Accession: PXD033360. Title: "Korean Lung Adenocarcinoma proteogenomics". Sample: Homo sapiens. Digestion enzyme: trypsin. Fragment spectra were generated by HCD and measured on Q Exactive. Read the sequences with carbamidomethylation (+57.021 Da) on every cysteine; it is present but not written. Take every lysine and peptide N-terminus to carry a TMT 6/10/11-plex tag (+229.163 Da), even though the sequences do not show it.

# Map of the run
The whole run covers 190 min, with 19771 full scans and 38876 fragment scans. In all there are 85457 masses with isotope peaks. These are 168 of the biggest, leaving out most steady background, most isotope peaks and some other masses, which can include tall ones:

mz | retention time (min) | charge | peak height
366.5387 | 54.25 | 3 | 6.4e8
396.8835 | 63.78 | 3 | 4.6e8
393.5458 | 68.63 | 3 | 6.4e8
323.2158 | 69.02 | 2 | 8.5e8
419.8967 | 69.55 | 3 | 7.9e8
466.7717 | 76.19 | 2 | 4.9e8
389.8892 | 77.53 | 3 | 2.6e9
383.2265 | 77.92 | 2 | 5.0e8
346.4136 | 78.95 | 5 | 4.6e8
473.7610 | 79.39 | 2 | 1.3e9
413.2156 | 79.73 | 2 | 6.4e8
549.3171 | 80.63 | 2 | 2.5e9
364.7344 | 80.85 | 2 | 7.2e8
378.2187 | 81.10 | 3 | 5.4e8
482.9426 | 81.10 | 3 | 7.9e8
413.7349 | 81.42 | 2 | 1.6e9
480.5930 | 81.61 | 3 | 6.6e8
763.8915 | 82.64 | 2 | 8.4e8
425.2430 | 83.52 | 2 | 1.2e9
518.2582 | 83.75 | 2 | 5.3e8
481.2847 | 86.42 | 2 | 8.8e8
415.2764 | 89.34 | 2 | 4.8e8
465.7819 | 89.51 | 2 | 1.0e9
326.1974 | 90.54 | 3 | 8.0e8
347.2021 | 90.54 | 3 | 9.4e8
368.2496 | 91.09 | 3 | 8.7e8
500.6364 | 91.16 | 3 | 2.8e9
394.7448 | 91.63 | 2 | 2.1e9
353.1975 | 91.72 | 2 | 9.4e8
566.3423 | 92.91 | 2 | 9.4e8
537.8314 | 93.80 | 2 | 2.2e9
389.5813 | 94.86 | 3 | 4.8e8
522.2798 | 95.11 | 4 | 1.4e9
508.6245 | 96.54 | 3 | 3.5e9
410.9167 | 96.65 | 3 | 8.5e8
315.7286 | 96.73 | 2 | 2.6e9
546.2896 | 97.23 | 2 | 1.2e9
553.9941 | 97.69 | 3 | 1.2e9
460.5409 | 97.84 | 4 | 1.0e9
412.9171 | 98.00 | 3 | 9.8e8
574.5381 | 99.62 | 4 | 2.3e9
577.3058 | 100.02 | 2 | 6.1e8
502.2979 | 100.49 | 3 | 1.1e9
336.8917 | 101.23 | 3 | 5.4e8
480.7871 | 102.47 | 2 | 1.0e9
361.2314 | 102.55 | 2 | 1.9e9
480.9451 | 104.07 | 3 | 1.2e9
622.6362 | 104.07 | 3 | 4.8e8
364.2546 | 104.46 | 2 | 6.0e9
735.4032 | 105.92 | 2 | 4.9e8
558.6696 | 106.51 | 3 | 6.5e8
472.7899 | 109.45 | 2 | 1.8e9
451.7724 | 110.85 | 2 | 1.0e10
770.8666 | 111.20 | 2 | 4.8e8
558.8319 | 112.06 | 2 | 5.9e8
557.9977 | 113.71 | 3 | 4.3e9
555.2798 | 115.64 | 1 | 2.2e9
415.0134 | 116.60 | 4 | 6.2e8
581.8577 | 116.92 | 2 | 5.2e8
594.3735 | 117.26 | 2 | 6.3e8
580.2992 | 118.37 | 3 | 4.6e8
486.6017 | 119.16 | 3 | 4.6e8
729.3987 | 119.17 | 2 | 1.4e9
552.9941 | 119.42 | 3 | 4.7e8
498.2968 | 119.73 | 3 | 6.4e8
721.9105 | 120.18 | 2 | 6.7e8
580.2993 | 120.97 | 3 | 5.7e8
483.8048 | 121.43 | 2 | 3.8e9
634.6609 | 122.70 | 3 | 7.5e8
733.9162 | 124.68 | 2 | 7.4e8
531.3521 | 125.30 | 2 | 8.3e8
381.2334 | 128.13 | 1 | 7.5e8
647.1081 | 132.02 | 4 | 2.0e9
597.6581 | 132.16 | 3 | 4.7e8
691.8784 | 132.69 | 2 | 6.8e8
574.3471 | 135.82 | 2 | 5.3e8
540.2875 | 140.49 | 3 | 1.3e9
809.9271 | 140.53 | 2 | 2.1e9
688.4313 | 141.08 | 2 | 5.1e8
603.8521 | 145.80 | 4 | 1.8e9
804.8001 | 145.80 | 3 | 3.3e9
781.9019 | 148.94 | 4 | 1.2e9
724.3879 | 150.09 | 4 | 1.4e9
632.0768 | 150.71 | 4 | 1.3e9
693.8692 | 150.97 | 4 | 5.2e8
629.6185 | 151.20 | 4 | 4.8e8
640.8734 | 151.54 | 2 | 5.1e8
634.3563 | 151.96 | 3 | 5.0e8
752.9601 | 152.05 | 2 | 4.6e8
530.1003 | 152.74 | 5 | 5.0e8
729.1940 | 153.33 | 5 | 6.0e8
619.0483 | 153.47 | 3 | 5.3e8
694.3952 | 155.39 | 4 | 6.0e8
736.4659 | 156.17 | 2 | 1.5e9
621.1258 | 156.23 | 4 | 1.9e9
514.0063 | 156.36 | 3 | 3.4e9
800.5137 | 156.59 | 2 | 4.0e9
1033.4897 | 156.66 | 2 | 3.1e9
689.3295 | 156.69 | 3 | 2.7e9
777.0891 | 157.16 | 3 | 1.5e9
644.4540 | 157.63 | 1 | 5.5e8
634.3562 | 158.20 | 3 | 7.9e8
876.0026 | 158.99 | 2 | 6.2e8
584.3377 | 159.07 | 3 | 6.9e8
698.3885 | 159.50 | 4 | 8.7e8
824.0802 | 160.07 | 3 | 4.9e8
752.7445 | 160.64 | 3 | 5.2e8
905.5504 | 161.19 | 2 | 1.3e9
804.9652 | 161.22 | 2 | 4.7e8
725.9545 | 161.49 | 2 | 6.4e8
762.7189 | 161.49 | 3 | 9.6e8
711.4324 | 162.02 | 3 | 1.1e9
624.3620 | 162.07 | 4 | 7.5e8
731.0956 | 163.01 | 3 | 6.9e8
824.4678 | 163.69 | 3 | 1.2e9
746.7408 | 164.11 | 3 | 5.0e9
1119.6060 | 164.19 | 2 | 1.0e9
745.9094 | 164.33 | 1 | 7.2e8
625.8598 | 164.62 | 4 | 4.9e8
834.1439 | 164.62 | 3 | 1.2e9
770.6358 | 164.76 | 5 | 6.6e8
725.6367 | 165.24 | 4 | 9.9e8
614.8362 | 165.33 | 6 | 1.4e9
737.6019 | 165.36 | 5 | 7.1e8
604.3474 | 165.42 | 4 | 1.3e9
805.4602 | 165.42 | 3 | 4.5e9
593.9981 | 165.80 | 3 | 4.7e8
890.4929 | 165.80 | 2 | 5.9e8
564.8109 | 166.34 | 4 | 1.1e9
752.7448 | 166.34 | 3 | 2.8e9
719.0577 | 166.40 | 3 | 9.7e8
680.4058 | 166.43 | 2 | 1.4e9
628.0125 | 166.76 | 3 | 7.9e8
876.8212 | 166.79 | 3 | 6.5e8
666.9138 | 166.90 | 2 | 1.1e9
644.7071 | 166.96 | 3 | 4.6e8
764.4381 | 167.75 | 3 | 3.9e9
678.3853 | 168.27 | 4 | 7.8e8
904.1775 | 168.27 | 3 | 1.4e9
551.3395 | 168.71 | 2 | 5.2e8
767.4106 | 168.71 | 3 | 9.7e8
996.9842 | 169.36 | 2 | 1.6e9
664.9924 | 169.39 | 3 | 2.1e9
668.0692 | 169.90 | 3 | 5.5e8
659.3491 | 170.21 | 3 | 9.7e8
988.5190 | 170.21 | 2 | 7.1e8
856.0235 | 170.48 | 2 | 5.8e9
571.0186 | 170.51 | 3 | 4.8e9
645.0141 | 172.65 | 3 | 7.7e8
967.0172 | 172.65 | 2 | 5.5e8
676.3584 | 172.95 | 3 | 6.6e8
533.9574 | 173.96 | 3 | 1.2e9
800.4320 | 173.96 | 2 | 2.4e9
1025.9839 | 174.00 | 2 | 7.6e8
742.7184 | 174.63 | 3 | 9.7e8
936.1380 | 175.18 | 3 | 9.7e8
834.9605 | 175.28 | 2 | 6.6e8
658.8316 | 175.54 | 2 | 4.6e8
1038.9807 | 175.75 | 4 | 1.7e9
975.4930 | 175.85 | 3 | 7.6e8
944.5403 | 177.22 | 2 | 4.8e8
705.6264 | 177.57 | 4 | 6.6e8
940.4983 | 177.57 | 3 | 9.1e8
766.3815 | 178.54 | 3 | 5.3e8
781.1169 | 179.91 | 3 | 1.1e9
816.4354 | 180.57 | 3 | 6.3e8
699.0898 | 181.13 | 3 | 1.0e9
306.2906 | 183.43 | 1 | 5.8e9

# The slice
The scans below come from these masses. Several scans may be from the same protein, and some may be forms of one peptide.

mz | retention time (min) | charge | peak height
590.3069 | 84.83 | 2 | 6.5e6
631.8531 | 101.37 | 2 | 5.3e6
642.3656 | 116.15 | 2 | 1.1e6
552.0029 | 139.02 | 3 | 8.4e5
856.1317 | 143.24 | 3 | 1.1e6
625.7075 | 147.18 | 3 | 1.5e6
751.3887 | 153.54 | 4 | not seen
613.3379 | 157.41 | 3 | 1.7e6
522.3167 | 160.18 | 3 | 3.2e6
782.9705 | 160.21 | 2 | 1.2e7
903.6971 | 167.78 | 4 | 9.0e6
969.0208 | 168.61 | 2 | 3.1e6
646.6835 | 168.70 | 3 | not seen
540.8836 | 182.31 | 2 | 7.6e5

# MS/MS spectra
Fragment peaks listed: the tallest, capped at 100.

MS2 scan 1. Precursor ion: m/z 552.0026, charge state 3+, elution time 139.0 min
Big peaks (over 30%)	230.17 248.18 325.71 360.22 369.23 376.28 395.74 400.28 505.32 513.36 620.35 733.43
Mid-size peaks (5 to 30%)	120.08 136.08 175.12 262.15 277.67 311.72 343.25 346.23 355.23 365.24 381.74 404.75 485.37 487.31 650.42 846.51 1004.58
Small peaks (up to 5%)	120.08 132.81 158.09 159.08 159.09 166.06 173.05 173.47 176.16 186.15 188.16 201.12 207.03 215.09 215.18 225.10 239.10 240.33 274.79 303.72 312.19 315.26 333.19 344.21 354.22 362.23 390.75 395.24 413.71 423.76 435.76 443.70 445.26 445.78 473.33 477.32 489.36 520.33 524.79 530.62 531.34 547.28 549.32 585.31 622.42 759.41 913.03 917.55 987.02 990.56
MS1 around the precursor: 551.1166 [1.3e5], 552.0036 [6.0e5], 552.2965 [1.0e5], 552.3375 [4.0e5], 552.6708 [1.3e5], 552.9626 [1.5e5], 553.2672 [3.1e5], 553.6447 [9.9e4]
Labelled peaks: 376.28 = y1 | 505.32 = y2 | 620.35 = y3 | 733.43 = y4 | 846.51 = y5 | 423.76 = y5++ | 917.55 = y6 | 1004.58 = y7 | 343.25 = b1 | 400.28 = b2 | 513.36 = b3 | 650.42 = b4 | 325.71 = b4++ | 369.23 = b5++ | 404.75 = b6++ | 487.31 = y2-H2O | 360.22 = b5-H2O++ | 395.74 = b6-H2O++ | 315.26 = a1 | 485.37 = a3 | 622.42 = a4 | 159.08 = int SA | 225.10 = int HS | 230.17 = cleaved tag
Putative IDs: {"LGIHSALLDEK": "99%"}

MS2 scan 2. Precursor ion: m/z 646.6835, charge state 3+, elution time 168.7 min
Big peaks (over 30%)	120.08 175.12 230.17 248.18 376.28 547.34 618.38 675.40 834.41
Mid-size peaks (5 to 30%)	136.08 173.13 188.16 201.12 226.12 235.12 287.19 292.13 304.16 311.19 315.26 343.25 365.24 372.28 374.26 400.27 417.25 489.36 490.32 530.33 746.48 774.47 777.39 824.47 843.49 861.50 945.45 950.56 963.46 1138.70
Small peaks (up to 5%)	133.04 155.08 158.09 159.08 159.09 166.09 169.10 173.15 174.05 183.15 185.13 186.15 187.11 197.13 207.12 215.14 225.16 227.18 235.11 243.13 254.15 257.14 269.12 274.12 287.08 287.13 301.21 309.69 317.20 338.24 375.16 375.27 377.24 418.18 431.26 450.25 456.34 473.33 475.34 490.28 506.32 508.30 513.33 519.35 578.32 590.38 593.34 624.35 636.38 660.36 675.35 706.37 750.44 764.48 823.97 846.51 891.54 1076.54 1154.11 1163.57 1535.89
Labelled peaks: 175.12 = y1 | 304.16 = y2 | 417.25 = y3 | 530.33 = y4 | 777.39 = y6 | 834.41 = y7 | 963.46 = y8 | 1076.54 = y9 | 1163.57 = y10 | 287.19 = b1 | 400.27 = b2 | 547.34 = b3 | 618.38 = b4 | 675.40 = b5 | 774.47 = b6 | 861.50 = b7 | 158.09 = y1-NH3 | 287.13 = y2-NH3 | 945.45 = y8-H2O | 843.49 = b7-H2O | 372.28 = a2 | 519.35 = a3 | 590.38 = a4 | 746.48 = a6 | 169.10 = int VS-H2O | 173.13 = int SL-CO | 187.11 = int VS | 201.12 = int SL | 215.14 = int LE-CO | 227.18 = int LI | 243.13 = int LE | 274.12 = int CL | 418.18 = int GSCL | 120.08 = Imm-F | 133.04 = Imm-C(cam) | 230.17 = cleaved tag
Putative IDs: {"GLFAGVSLEGSCLIER picked at isotope +1": "99%"}

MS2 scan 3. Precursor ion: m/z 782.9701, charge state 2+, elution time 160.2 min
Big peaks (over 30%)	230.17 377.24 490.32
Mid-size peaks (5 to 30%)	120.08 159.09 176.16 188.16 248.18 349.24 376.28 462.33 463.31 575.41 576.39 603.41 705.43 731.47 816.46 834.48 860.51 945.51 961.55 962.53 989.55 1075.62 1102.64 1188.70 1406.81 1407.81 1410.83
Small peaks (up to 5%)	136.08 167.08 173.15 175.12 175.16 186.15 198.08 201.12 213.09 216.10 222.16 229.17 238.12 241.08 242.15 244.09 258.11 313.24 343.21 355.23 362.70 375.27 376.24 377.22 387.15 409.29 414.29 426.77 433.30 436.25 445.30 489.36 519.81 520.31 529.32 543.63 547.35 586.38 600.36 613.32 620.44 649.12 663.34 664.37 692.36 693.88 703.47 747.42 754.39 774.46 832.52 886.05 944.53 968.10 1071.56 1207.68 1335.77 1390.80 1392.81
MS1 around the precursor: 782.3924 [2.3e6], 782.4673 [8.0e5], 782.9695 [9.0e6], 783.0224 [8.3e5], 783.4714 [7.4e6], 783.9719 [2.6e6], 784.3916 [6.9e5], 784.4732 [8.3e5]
Labelled peaks: 376.28 = y1 | 463.31 = y2 | 576.39 = y3 | 705.43 = y4 | 834.48 = y5 | 962.53 = y6 | 1075.62 = y7 | 1188.70 = y8 | 377.24 = b1 | 490.32 = b2 | 603.41 = b3 | 731.47 = b4 | 860.51 = b5 | 989.55 = b6 | 1102.64 = b7 | 445.30 = y2-H2O | 816.46 = y5-H2O | 944.53 = y6-H2O | 945.51 = y6-NH3 | 349.24 = a1 | 462.33 = a2 | 575.41 = a3 | 703.47 = a4 | 832.52 = a5 | 961.55 = a6 | 774.46 = parent-NH3++ | 201.12 = int IS | 242.15 = int LQ | 258.11 = int QE | 355.23 = int LLQ | 387.15 = int QEE | 120.08 = Imm-F | 230.17 = cleaved tag
Putative IDs: {"FLLQEEISK": "99%"}

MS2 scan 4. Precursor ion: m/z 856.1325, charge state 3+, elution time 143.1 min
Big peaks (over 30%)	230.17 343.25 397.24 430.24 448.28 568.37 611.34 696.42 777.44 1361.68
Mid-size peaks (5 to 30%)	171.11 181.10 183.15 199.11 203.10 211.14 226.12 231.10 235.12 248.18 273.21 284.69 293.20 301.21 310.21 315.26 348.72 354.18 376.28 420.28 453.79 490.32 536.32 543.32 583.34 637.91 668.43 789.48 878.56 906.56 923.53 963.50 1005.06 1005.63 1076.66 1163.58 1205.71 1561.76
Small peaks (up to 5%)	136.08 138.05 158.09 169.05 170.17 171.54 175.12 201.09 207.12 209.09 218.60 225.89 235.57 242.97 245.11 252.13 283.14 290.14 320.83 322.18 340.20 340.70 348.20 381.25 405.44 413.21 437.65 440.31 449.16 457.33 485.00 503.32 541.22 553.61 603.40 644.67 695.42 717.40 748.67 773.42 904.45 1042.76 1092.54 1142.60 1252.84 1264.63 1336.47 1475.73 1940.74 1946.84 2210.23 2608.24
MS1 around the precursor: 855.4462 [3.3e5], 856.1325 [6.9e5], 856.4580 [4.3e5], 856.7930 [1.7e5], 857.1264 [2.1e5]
Labelled peaks: 175.12 = y1 | 430.24 = y4 | 543.32 = y5 | 340.70 = y6++ | 777.44 = y7 | 963.50 = y9 | 1092.54 = y10 | 1163.58 = y11 | 1264.63 = y12 | 1361.68 = y13 | 1561.76 = y15 | 343.25 = b1 | 440.31 = b2 | 568.37 = b3 | 696.42 = b4 | 906.56 = b6 | 1005.63 = b7 | 1076.66 = b8 | 1205.71 = b9 | 158.09 = y1-NH3 | 413.21 = y4-NH3 | 315.26 = a1 | 668.43 = a4 | 878.56 = a6 | 171.11 = int VA | 181.10 = int PT-H2O | 183.15 = int PL-CO | 199.11 = int PT | 201.09 = int AE | 207.12 = int PH-CO | 211.14 = int PL | 226.12 = int PQ | 235.12 = int PH | 310.21 = int PLV | 348.20 = int PHL | 354.18 = int PQQ | 381.25 = int PLVA | 230.17 = cleaved tag
Putative IDs: {"LPQQPLVAEPTAEGEPHLPTGR": "99%"}

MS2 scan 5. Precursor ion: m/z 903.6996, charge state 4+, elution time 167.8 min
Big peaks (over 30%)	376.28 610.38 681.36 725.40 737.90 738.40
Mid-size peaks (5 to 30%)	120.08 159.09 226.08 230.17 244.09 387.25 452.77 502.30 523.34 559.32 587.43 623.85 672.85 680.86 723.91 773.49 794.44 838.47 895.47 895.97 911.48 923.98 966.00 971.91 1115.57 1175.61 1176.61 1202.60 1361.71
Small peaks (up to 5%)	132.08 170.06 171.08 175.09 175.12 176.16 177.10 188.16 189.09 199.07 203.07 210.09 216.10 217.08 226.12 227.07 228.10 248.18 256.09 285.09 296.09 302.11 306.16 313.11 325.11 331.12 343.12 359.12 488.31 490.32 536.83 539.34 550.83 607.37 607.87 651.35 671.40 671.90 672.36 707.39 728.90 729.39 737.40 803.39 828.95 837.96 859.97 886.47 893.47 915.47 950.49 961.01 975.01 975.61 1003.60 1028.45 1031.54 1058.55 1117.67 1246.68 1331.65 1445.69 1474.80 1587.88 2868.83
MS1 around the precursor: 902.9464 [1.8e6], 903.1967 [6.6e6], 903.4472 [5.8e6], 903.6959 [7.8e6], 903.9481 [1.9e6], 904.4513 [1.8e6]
Labelled peaks: 376.28 = y1 | 523.34 = y2 | 610.38 = y3 | 725.40 = y4 | 911.48 = y5 | 1058.55 = y6 | 1115.57 = y7 | 1202.60 = y8 | 1331.65 = y9 | 1445.69 = y10 | 587.43 = b1 | 773.49 = b3 | 387.25 = b3++ | 452.77 = b4++ | 1003.60 = b5 | 502.30 = b5++ | 559.32 = b6++ | 1246.68 = b7 | 623.85 = b7++ | 1361.71 = b8 | 681.36 = b8++ | 1474.80 = b9 | 737.90 = b9++ | 1587.88 = b10 | 794.44 = b10++ | 837.96 = b11++ | 895.47 = b12++ | 923.98 = b13++ | 707.39 = y4-H2O | 893.47 = y5-H2O | 672.36 = b8-H2O++ | 672.85 = b8-NH3++ | 728.90 = b9-H2O++ | 729.39 = b9-NH3++ | 828.95 = b11-H2O++ | 886.47 = b12-H2O++ | 915.47 = b13-NH3++ | 966.00 = b14-NH3++ | 975.61 = a5 | 171.08 = int TS-H2O | 189.09 = int TS | 199.07 = int SE-H2O | 203.07 = int SD | 216.10 = int NE-CO | 217.08 = int SE | 226.08 = int NE-H2O | 244.09 = int NE | 302.11 = int WD | 313.11 = int SEN-H2O | 331.12 = int SEN | 359.12 = int NED | 120.08 = Imm-F | 159.09 = Imm-W | 230.17 = cleaved tag | 738.40 = b9++ isotope | 838.47 = b11++ isotope | 895.97 = b12++ isotope
Putative IDs: {"KADMVNEDLLSDGTSENESGFWDSFK picked at isotope +3": "99%"}

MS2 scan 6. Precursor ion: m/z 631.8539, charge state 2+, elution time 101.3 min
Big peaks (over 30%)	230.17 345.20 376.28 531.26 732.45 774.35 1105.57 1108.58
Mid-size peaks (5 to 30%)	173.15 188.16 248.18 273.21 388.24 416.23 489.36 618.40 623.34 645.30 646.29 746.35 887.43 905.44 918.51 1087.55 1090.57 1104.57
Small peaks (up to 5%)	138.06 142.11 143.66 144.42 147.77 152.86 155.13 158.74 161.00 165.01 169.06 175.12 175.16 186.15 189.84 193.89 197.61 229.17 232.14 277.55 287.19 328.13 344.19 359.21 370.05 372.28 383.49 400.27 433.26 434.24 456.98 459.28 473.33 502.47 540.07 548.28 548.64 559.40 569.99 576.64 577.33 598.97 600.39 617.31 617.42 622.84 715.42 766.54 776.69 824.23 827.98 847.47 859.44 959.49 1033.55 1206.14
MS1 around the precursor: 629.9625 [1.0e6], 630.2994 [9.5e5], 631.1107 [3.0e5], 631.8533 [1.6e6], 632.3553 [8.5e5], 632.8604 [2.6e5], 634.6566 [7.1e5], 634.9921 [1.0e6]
Labelled peaks: 376.28 = y1 | 489.36 = y2 | 618.40 = y3 | 732.45 = y4 | 847.47 = y5 | 918.51 = y6 | 345.20 = b1 | 416.23 = b2 | 531.26 = b3 | 645.30 = b4 | 774.35 = b5 | 887.43 = b6 | 600.39 = y3-H2O | 715.42 = y4-NH3 | 388.24 = a2 | 617.31 = a4 | 746.35 = a5 | 859.44 = a6 | 622.84 = parent-H2O++ | 623.34 = parent-NH3++ | 230.17 = cleaved tag
Putative IDs: {"DADNELK": "99%"}

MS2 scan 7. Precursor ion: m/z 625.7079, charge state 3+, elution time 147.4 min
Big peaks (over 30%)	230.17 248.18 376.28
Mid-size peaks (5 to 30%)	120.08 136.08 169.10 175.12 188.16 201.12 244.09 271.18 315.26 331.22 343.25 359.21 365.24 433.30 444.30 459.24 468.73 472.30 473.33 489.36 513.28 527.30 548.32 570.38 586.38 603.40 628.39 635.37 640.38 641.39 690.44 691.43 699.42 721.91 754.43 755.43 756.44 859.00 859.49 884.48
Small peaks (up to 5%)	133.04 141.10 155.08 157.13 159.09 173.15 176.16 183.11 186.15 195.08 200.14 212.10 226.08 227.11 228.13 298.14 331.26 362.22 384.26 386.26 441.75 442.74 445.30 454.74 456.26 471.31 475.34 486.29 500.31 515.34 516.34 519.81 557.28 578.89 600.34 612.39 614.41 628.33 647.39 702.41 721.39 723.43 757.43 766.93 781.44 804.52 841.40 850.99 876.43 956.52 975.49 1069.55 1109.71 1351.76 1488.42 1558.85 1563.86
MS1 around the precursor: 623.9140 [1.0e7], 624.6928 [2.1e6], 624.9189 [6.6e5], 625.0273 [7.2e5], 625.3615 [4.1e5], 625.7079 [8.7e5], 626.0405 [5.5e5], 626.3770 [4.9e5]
Labelled peaks: 376.28 = y1 | 433.30 = y2 | 548.32 = y3 | 647.39 = y4 | 702.41 = y11++ | 766.93 = y12++ | 343.25 = b1 | 472.30 = b2 | 628.39 = b4 | 699.42 = b5 | 721.91 = b11++ | 315.26 = a1 | 444.30 = a2 | 228.13 = int VGA | 136.08 = Imm-Y | 230.17 = cleaved tag
Putative IDs: {"LEVGAPYLRVDGK": "90%"}

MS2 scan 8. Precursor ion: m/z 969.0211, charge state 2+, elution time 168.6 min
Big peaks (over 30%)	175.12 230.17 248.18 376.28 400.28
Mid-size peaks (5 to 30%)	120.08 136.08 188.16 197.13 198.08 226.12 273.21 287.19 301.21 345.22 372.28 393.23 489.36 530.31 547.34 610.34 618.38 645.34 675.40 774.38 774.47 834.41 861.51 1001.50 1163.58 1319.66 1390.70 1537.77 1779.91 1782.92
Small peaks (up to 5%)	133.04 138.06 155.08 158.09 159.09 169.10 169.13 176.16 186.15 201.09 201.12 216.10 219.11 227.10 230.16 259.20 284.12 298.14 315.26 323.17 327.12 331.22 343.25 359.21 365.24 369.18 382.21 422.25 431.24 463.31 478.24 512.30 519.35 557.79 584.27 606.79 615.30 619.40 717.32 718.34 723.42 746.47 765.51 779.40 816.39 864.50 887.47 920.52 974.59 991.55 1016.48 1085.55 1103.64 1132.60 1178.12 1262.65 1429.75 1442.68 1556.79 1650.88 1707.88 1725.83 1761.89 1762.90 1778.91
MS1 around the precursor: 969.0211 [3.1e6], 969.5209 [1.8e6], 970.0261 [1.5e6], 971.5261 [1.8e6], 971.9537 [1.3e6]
Labelled peaks: 175.12 = y1 | 834.41 = y7 | 1163.58 = y10 | 1262.65 = y11 | 1319.66 = y12 | 1390.70 = y13 | 1537.77 = y14 | 287.19 = b1 | 400.28 = b2 | 547.34 = b3 | 618.38 = b4 | 675.40 = b5 | 774.47 = b6 | 861.51 = b7 | 974.59 = b8 | 1103.64 = b9 | 158.09 = y1-NH3 | 816.39 = y7-H2O | 259.20 = a1 | 372.28 = a2 | 519.35 = a3 | 746.47 = a6 | 120.08 = Imm-F | 133.04 = Imm-C(cam) | 230.17 = cleaved tag
Putative IDs: {"GLFAGVSLEGSCLIER": "99%"}

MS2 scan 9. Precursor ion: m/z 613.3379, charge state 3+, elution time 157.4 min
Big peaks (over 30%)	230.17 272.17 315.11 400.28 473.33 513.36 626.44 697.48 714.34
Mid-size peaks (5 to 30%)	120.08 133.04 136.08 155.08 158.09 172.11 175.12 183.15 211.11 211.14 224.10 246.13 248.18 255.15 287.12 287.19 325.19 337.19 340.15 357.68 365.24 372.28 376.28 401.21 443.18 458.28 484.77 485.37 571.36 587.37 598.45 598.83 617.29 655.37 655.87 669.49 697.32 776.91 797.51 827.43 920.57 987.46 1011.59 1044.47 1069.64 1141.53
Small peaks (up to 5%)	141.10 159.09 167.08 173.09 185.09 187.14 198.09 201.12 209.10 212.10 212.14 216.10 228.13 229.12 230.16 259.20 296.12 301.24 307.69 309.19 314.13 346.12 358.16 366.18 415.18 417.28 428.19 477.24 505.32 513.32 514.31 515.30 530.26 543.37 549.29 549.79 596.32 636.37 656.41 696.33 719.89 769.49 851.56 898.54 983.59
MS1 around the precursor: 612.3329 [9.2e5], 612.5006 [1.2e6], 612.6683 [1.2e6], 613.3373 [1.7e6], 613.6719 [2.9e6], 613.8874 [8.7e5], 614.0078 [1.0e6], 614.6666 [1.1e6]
Labelled peaks: 175.12 = y1 | 272.17 = y2 | 401.21 = y3 | 530.26 = y4 | 617.29 = y5 | 714.34 = y6 | 357.68 = y6++ | 827.43 = y7 | 987.46 = y8 | 1044.47 = y9 | 1141.53 = y10 | 287.19 = b1 | 400.28 = b2 | 513.36 = b3 | 626.44 = b4 | 697.48 = b5 | 851.56 = b7 | 1011.59 = b8 | 158.09 = y1-NH3 | 255.15 = y2-NH3 | 696.33 = y6-H2O | 697.32 = y6-NH3 | 259.20 = a1 | 372.28 = a2 | 485.37 = a3 | 598.45 = a4 | 669.49 = a5 | 983.59 = a8 | 155.08 = int PG | 167.08 = int PS-H2O | 183.15 = int LP-CO | 185.09 = int PS | 211.14 = int LP | 296.12 = int PSE-H2O | 314.13 = int PSE | 315.11 = int PGC | 346.12 = int SEE | 428.19 = int PGCL | 443.18 = int PSEE | 133.04 = Imm-C(cam) | 230.17 = cleaved tag
Putative IDs: {"GLLLAPGCLPSEEPR": "99%"}

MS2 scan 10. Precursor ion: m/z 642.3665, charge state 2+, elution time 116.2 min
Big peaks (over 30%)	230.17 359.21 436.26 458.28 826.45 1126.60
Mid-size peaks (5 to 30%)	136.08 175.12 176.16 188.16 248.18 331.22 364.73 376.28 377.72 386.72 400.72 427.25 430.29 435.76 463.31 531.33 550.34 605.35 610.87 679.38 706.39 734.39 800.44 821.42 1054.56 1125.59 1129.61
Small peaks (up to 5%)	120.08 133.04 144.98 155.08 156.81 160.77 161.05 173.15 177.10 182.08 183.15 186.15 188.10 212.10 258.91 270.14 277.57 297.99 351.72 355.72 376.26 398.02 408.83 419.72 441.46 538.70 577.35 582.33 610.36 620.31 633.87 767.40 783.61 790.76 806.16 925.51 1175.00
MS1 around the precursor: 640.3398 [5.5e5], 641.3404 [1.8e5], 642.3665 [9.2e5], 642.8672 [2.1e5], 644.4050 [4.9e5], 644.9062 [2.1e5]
Labelled peaks: 376.28 = y1 | 463.31 = y2 | 550.34 = y3 | 679.38 = y4 | 826.45 = y5 | 925.51 = y6 | 359.21 = b1 | 458.28 = b2 | 605.35 = b3 | 734.39 = b4 | 821.42 = b5 | 331.22 = a1 | 430.29 = a2 | 577.35 = a3 | 706.39 = a4 | 120.08 = Imm-F | 230.17 = cleaved tag
Putative IDs: {"EVFESSK": "99%"}

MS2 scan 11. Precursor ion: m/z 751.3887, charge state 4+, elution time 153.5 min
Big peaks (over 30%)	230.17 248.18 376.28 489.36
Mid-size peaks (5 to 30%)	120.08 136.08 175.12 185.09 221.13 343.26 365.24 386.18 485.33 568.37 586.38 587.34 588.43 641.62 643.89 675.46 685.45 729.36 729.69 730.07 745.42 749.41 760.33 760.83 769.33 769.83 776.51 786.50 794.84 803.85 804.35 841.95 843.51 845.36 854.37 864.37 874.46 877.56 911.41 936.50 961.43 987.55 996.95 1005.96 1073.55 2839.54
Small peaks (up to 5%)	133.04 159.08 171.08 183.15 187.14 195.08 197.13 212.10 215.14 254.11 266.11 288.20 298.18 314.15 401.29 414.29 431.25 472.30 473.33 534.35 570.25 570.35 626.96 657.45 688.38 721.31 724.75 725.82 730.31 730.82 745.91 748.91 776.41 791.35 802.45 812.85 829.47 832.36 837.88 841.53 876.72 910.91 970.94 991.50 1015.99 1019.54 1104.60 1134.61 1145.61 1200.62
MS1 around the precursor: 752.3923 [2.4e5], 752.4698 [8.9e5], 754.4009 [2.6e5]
Labelled peaks: 376.28 = y1 | 489.36 = y2 | 588.43 = y3 | 675.46 = y4 | 776.51 = y5 | 877.56 = y6 | 1073.55 = b7 | 725.82 = b10++ | 769.33 = b11++ | 812.85 = b12++ | 1005.96 = b16++ | 657.45 = y4-H2O | 760.33 = b11-H2O++ | 803.85 = b12-H2O++ | 854.37 = b13-H2O++ | 910.91 = b14-H2O++ | 961.43 = b15-H2O++ | 996.95 = b16-H2O++ | 120.08 = Imm-F | 133.04 = Imm-C(cam) | 230.17 = cleaved tag | 760.83 = b11-H2O++ isotope | 769.83 = b11++ isotope | 804.35 = b12-H2O++ isotope | 911.41 = b14-H2O++ isotope
Putative IDs: {"TFHETLDCCGSSTLTALTTSVLK picked at isotope +2": "99%"}

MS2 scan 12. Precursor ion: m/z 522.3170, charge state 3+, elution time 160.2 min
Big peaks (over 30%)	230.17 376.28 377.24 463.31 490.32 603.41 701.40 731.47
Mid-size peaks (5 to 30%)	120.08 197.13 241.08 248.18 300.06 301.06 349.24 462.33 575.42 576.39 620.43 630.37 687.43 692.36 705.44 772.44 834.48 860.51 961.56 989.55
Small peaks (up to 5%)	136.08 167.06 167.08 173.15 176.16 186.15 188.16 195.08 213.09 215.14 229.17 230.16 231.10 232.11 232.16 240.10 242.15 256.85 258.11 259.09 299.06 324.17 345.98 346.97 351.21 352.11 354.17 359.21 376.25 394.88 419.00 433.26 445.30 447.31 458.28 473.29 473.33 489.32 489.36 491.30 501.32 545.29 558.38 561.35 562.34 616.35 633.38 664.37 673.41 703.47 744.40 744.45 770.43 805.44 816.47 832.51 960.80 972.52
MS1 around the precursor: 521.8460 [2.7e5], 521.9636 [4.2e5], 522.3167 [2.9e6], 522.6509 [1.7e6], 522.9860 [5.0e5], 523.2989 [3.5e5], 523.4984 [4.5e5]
The same neutral mass as scan 3, in a different charge state and at about the same time. The peaks in common include that scan's b4, b5, b6, y1, y2, y3, y4 and y5.
Labelled peaks: 376.28 = y1 | 463.31 = y2 | 232.16 = y2++ | 576.39 = y3 | 705.44 = y4 | 834.48 = y5 | 359.21 = y7+++ | 377.24 = b1 | 490.32 = b2 | 603.41 = b3 | 731.47 = b4 | 860.51 = b5 | 989.55 = b6 | 445.30 = y2-H2O | 558.38 = y3-H2O | 687.43 = y4-H2O | 816.47 = y5-H2O | 972.52 = b6-NH3 | 349.24 = a1 | 462.33 = a2 | 575.42 = a3 | 703.47 = a4 | 832.51 = a5 | 961.56 = a6 | 231.10 = int EE-CO | 240.10 = int QE-H2O | 241.08 = int EE-H2O | 242.15 = int LQ | 258.11 = int QE | 259.09 = int EE | 120.08 = Imm-F | 230.17 = cleaved tag
Putative IDs: {"FLLQEEISK": "99%"}

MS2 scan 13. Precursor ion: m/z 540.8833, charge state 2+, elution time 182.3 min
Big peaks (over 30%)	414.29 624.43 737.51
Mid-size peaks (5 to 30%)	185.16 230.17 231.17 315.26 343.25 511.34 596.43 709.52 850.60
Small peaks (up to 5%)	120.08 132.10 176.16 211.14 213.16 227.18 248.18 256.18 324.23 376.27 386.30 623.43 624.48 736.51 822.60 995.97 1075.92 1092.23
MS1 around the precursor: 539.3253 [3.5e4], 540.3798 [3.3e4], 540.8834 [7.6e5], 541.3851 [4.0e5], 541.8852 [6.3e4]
Labelled peaks: 132.10 = y1 | 231.17 = y2 | 343.25 = b1 | 414.29 = b2 | 511.34 = b3 | 624.43 = b4 | 737.51 = b5 | 850.60 = b6 | 213.16 = y2-H2O | 315.26 = a1 | 386.30 = a2 | 596.43 = a4 | 709.52 = a5 | 822.60 = a6 | 211.14 = int PL | 227.18 = int LL | 324.23 = int PLL | 230.17 = cleaved tag
Putative IDs: {"LAPLLLVL": "99%"}

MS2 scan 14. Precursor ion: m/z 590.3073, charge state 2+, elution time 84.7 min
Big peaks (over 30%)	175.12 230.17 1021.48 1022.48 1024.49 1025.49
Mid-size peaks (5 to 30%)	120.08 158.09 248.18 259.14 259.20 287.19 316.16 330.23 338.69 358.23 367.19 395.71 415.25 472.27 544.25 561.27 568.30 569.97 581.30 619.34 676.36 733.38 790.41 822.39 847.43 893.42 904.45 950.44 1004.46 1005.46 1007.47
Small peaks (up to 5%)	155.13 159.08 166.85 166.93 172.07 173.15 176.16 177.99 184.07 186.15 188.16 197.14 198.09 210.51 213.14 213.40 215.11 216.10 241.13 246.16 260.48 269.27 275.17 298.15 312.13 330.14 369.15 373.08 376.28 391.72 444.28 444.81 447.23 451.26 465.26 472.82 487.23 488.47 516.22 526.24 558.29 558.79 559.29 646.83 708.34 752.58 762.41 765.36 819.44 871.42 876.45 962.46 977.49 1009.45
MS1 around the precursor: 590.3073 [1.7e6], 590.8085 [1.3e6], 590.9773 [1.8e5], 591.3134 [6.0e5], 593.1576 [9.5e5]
Labelled peaks: 175.12 = y1 | 447.23 = y5 | 561.27 = y7 | 708.34 = y8 | 765.36 = y9 | 822.39 = y10 | 893.42 = y11 | 287.19 = b1 | 358.23 = b2 | 415.25 = b3 | 472.27 = b4 | 619.34 = b5 | 676.36 = b6 | 733.38 = b7 | 790.41 = b8 | 847.43 = b9 | 904.45 = b10 | 158.09 = y1-NH3 | 259.14 = y2-NH3 | 316.16 = y3-NH3 | 487.23 = y6-NH3 | 544.25 = y7-NH3 | 259.20 = a1 | 330.23 = a2 | 444.28 = a4 | 762.41 = a8 | 819.44 = a9 | 876.45 = a10 | 581.30 = parent-H2O++ | 172.07 = int GGG | 198.09 = int GGT-H2O | 216.10 = int GGT | 120.08 = Imm-F | 230.17 = cleaved tag
Putative IDs: {"GAGGFGGGGGTR": "99%"}

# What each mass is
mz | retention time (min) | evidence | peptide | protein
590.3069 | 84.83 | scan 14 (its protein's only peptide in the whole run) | GAGGFGGGGGTR | ALYREF (rests on one peptide)
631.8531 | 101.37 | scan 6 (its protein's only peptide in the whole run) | DADNELK | CNNM4 (rests on one peptide)
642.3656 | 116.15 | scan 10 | EVFESSK | UGGT1
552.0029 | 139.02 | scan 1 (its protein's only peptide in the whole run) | LGIHSALLDEK | GLRX5 (rests on one peptide)
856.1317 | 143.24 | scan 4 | LPQQPLVAEPTAEGEPHLPTGR | TMCO4
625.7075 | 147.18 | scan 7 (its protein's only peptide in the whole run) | LEVGAPYLRVDGK | PCDH1 (rests on one peptide)
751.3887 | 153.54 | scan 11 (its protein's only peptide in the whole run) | TFHETLDCCGSSTLTALTTSVLK picked at isotope +2 | CD81 (rests on one peptide)
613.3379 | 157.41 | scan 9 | GLLLAPGCLPSEEPR | TMCO4
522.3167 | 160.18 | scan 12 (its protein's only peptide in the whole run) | FLLQEEISK | CASP8 (rests on one peptide)
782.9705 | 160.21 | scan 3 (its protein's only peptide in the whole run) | FLLQEEISK | CASP8 (rests on one peptide)
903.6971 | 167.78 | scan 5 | KADMVNEDLLSDGTSENESGFWDSFK picked at isotope +3 | UGGT1
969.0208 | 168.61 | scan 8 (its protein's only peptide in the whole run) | GLFAGVSLEGSCLIER | SH3YL1 (rests on one peptide)
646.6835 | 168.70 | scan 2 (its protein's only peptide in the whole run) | GLFAGVSLEGSCLIER picked at isotope +1 | SH3YL1 (rests on one peptide)
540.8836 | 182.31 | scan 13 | LAPLLLVL | UGGT1

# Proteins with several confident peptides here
- Scans 4 and 9: 2 peptides of Transmembrane and coiled-coil domain-containing protein 4 (TMCO4, Q5TGY1). These scans cover residues 11-32 and 530-544 of its 634 residues.
- Scans 5, 10 and 13: 3 peptides of UDP-glucose:glycoprotein glucosyltransferase 1 (UGGT1, Q9NYU2). These scans cover residues 863-869, 1003-1010 and 1212-1237 of its 1555 residues.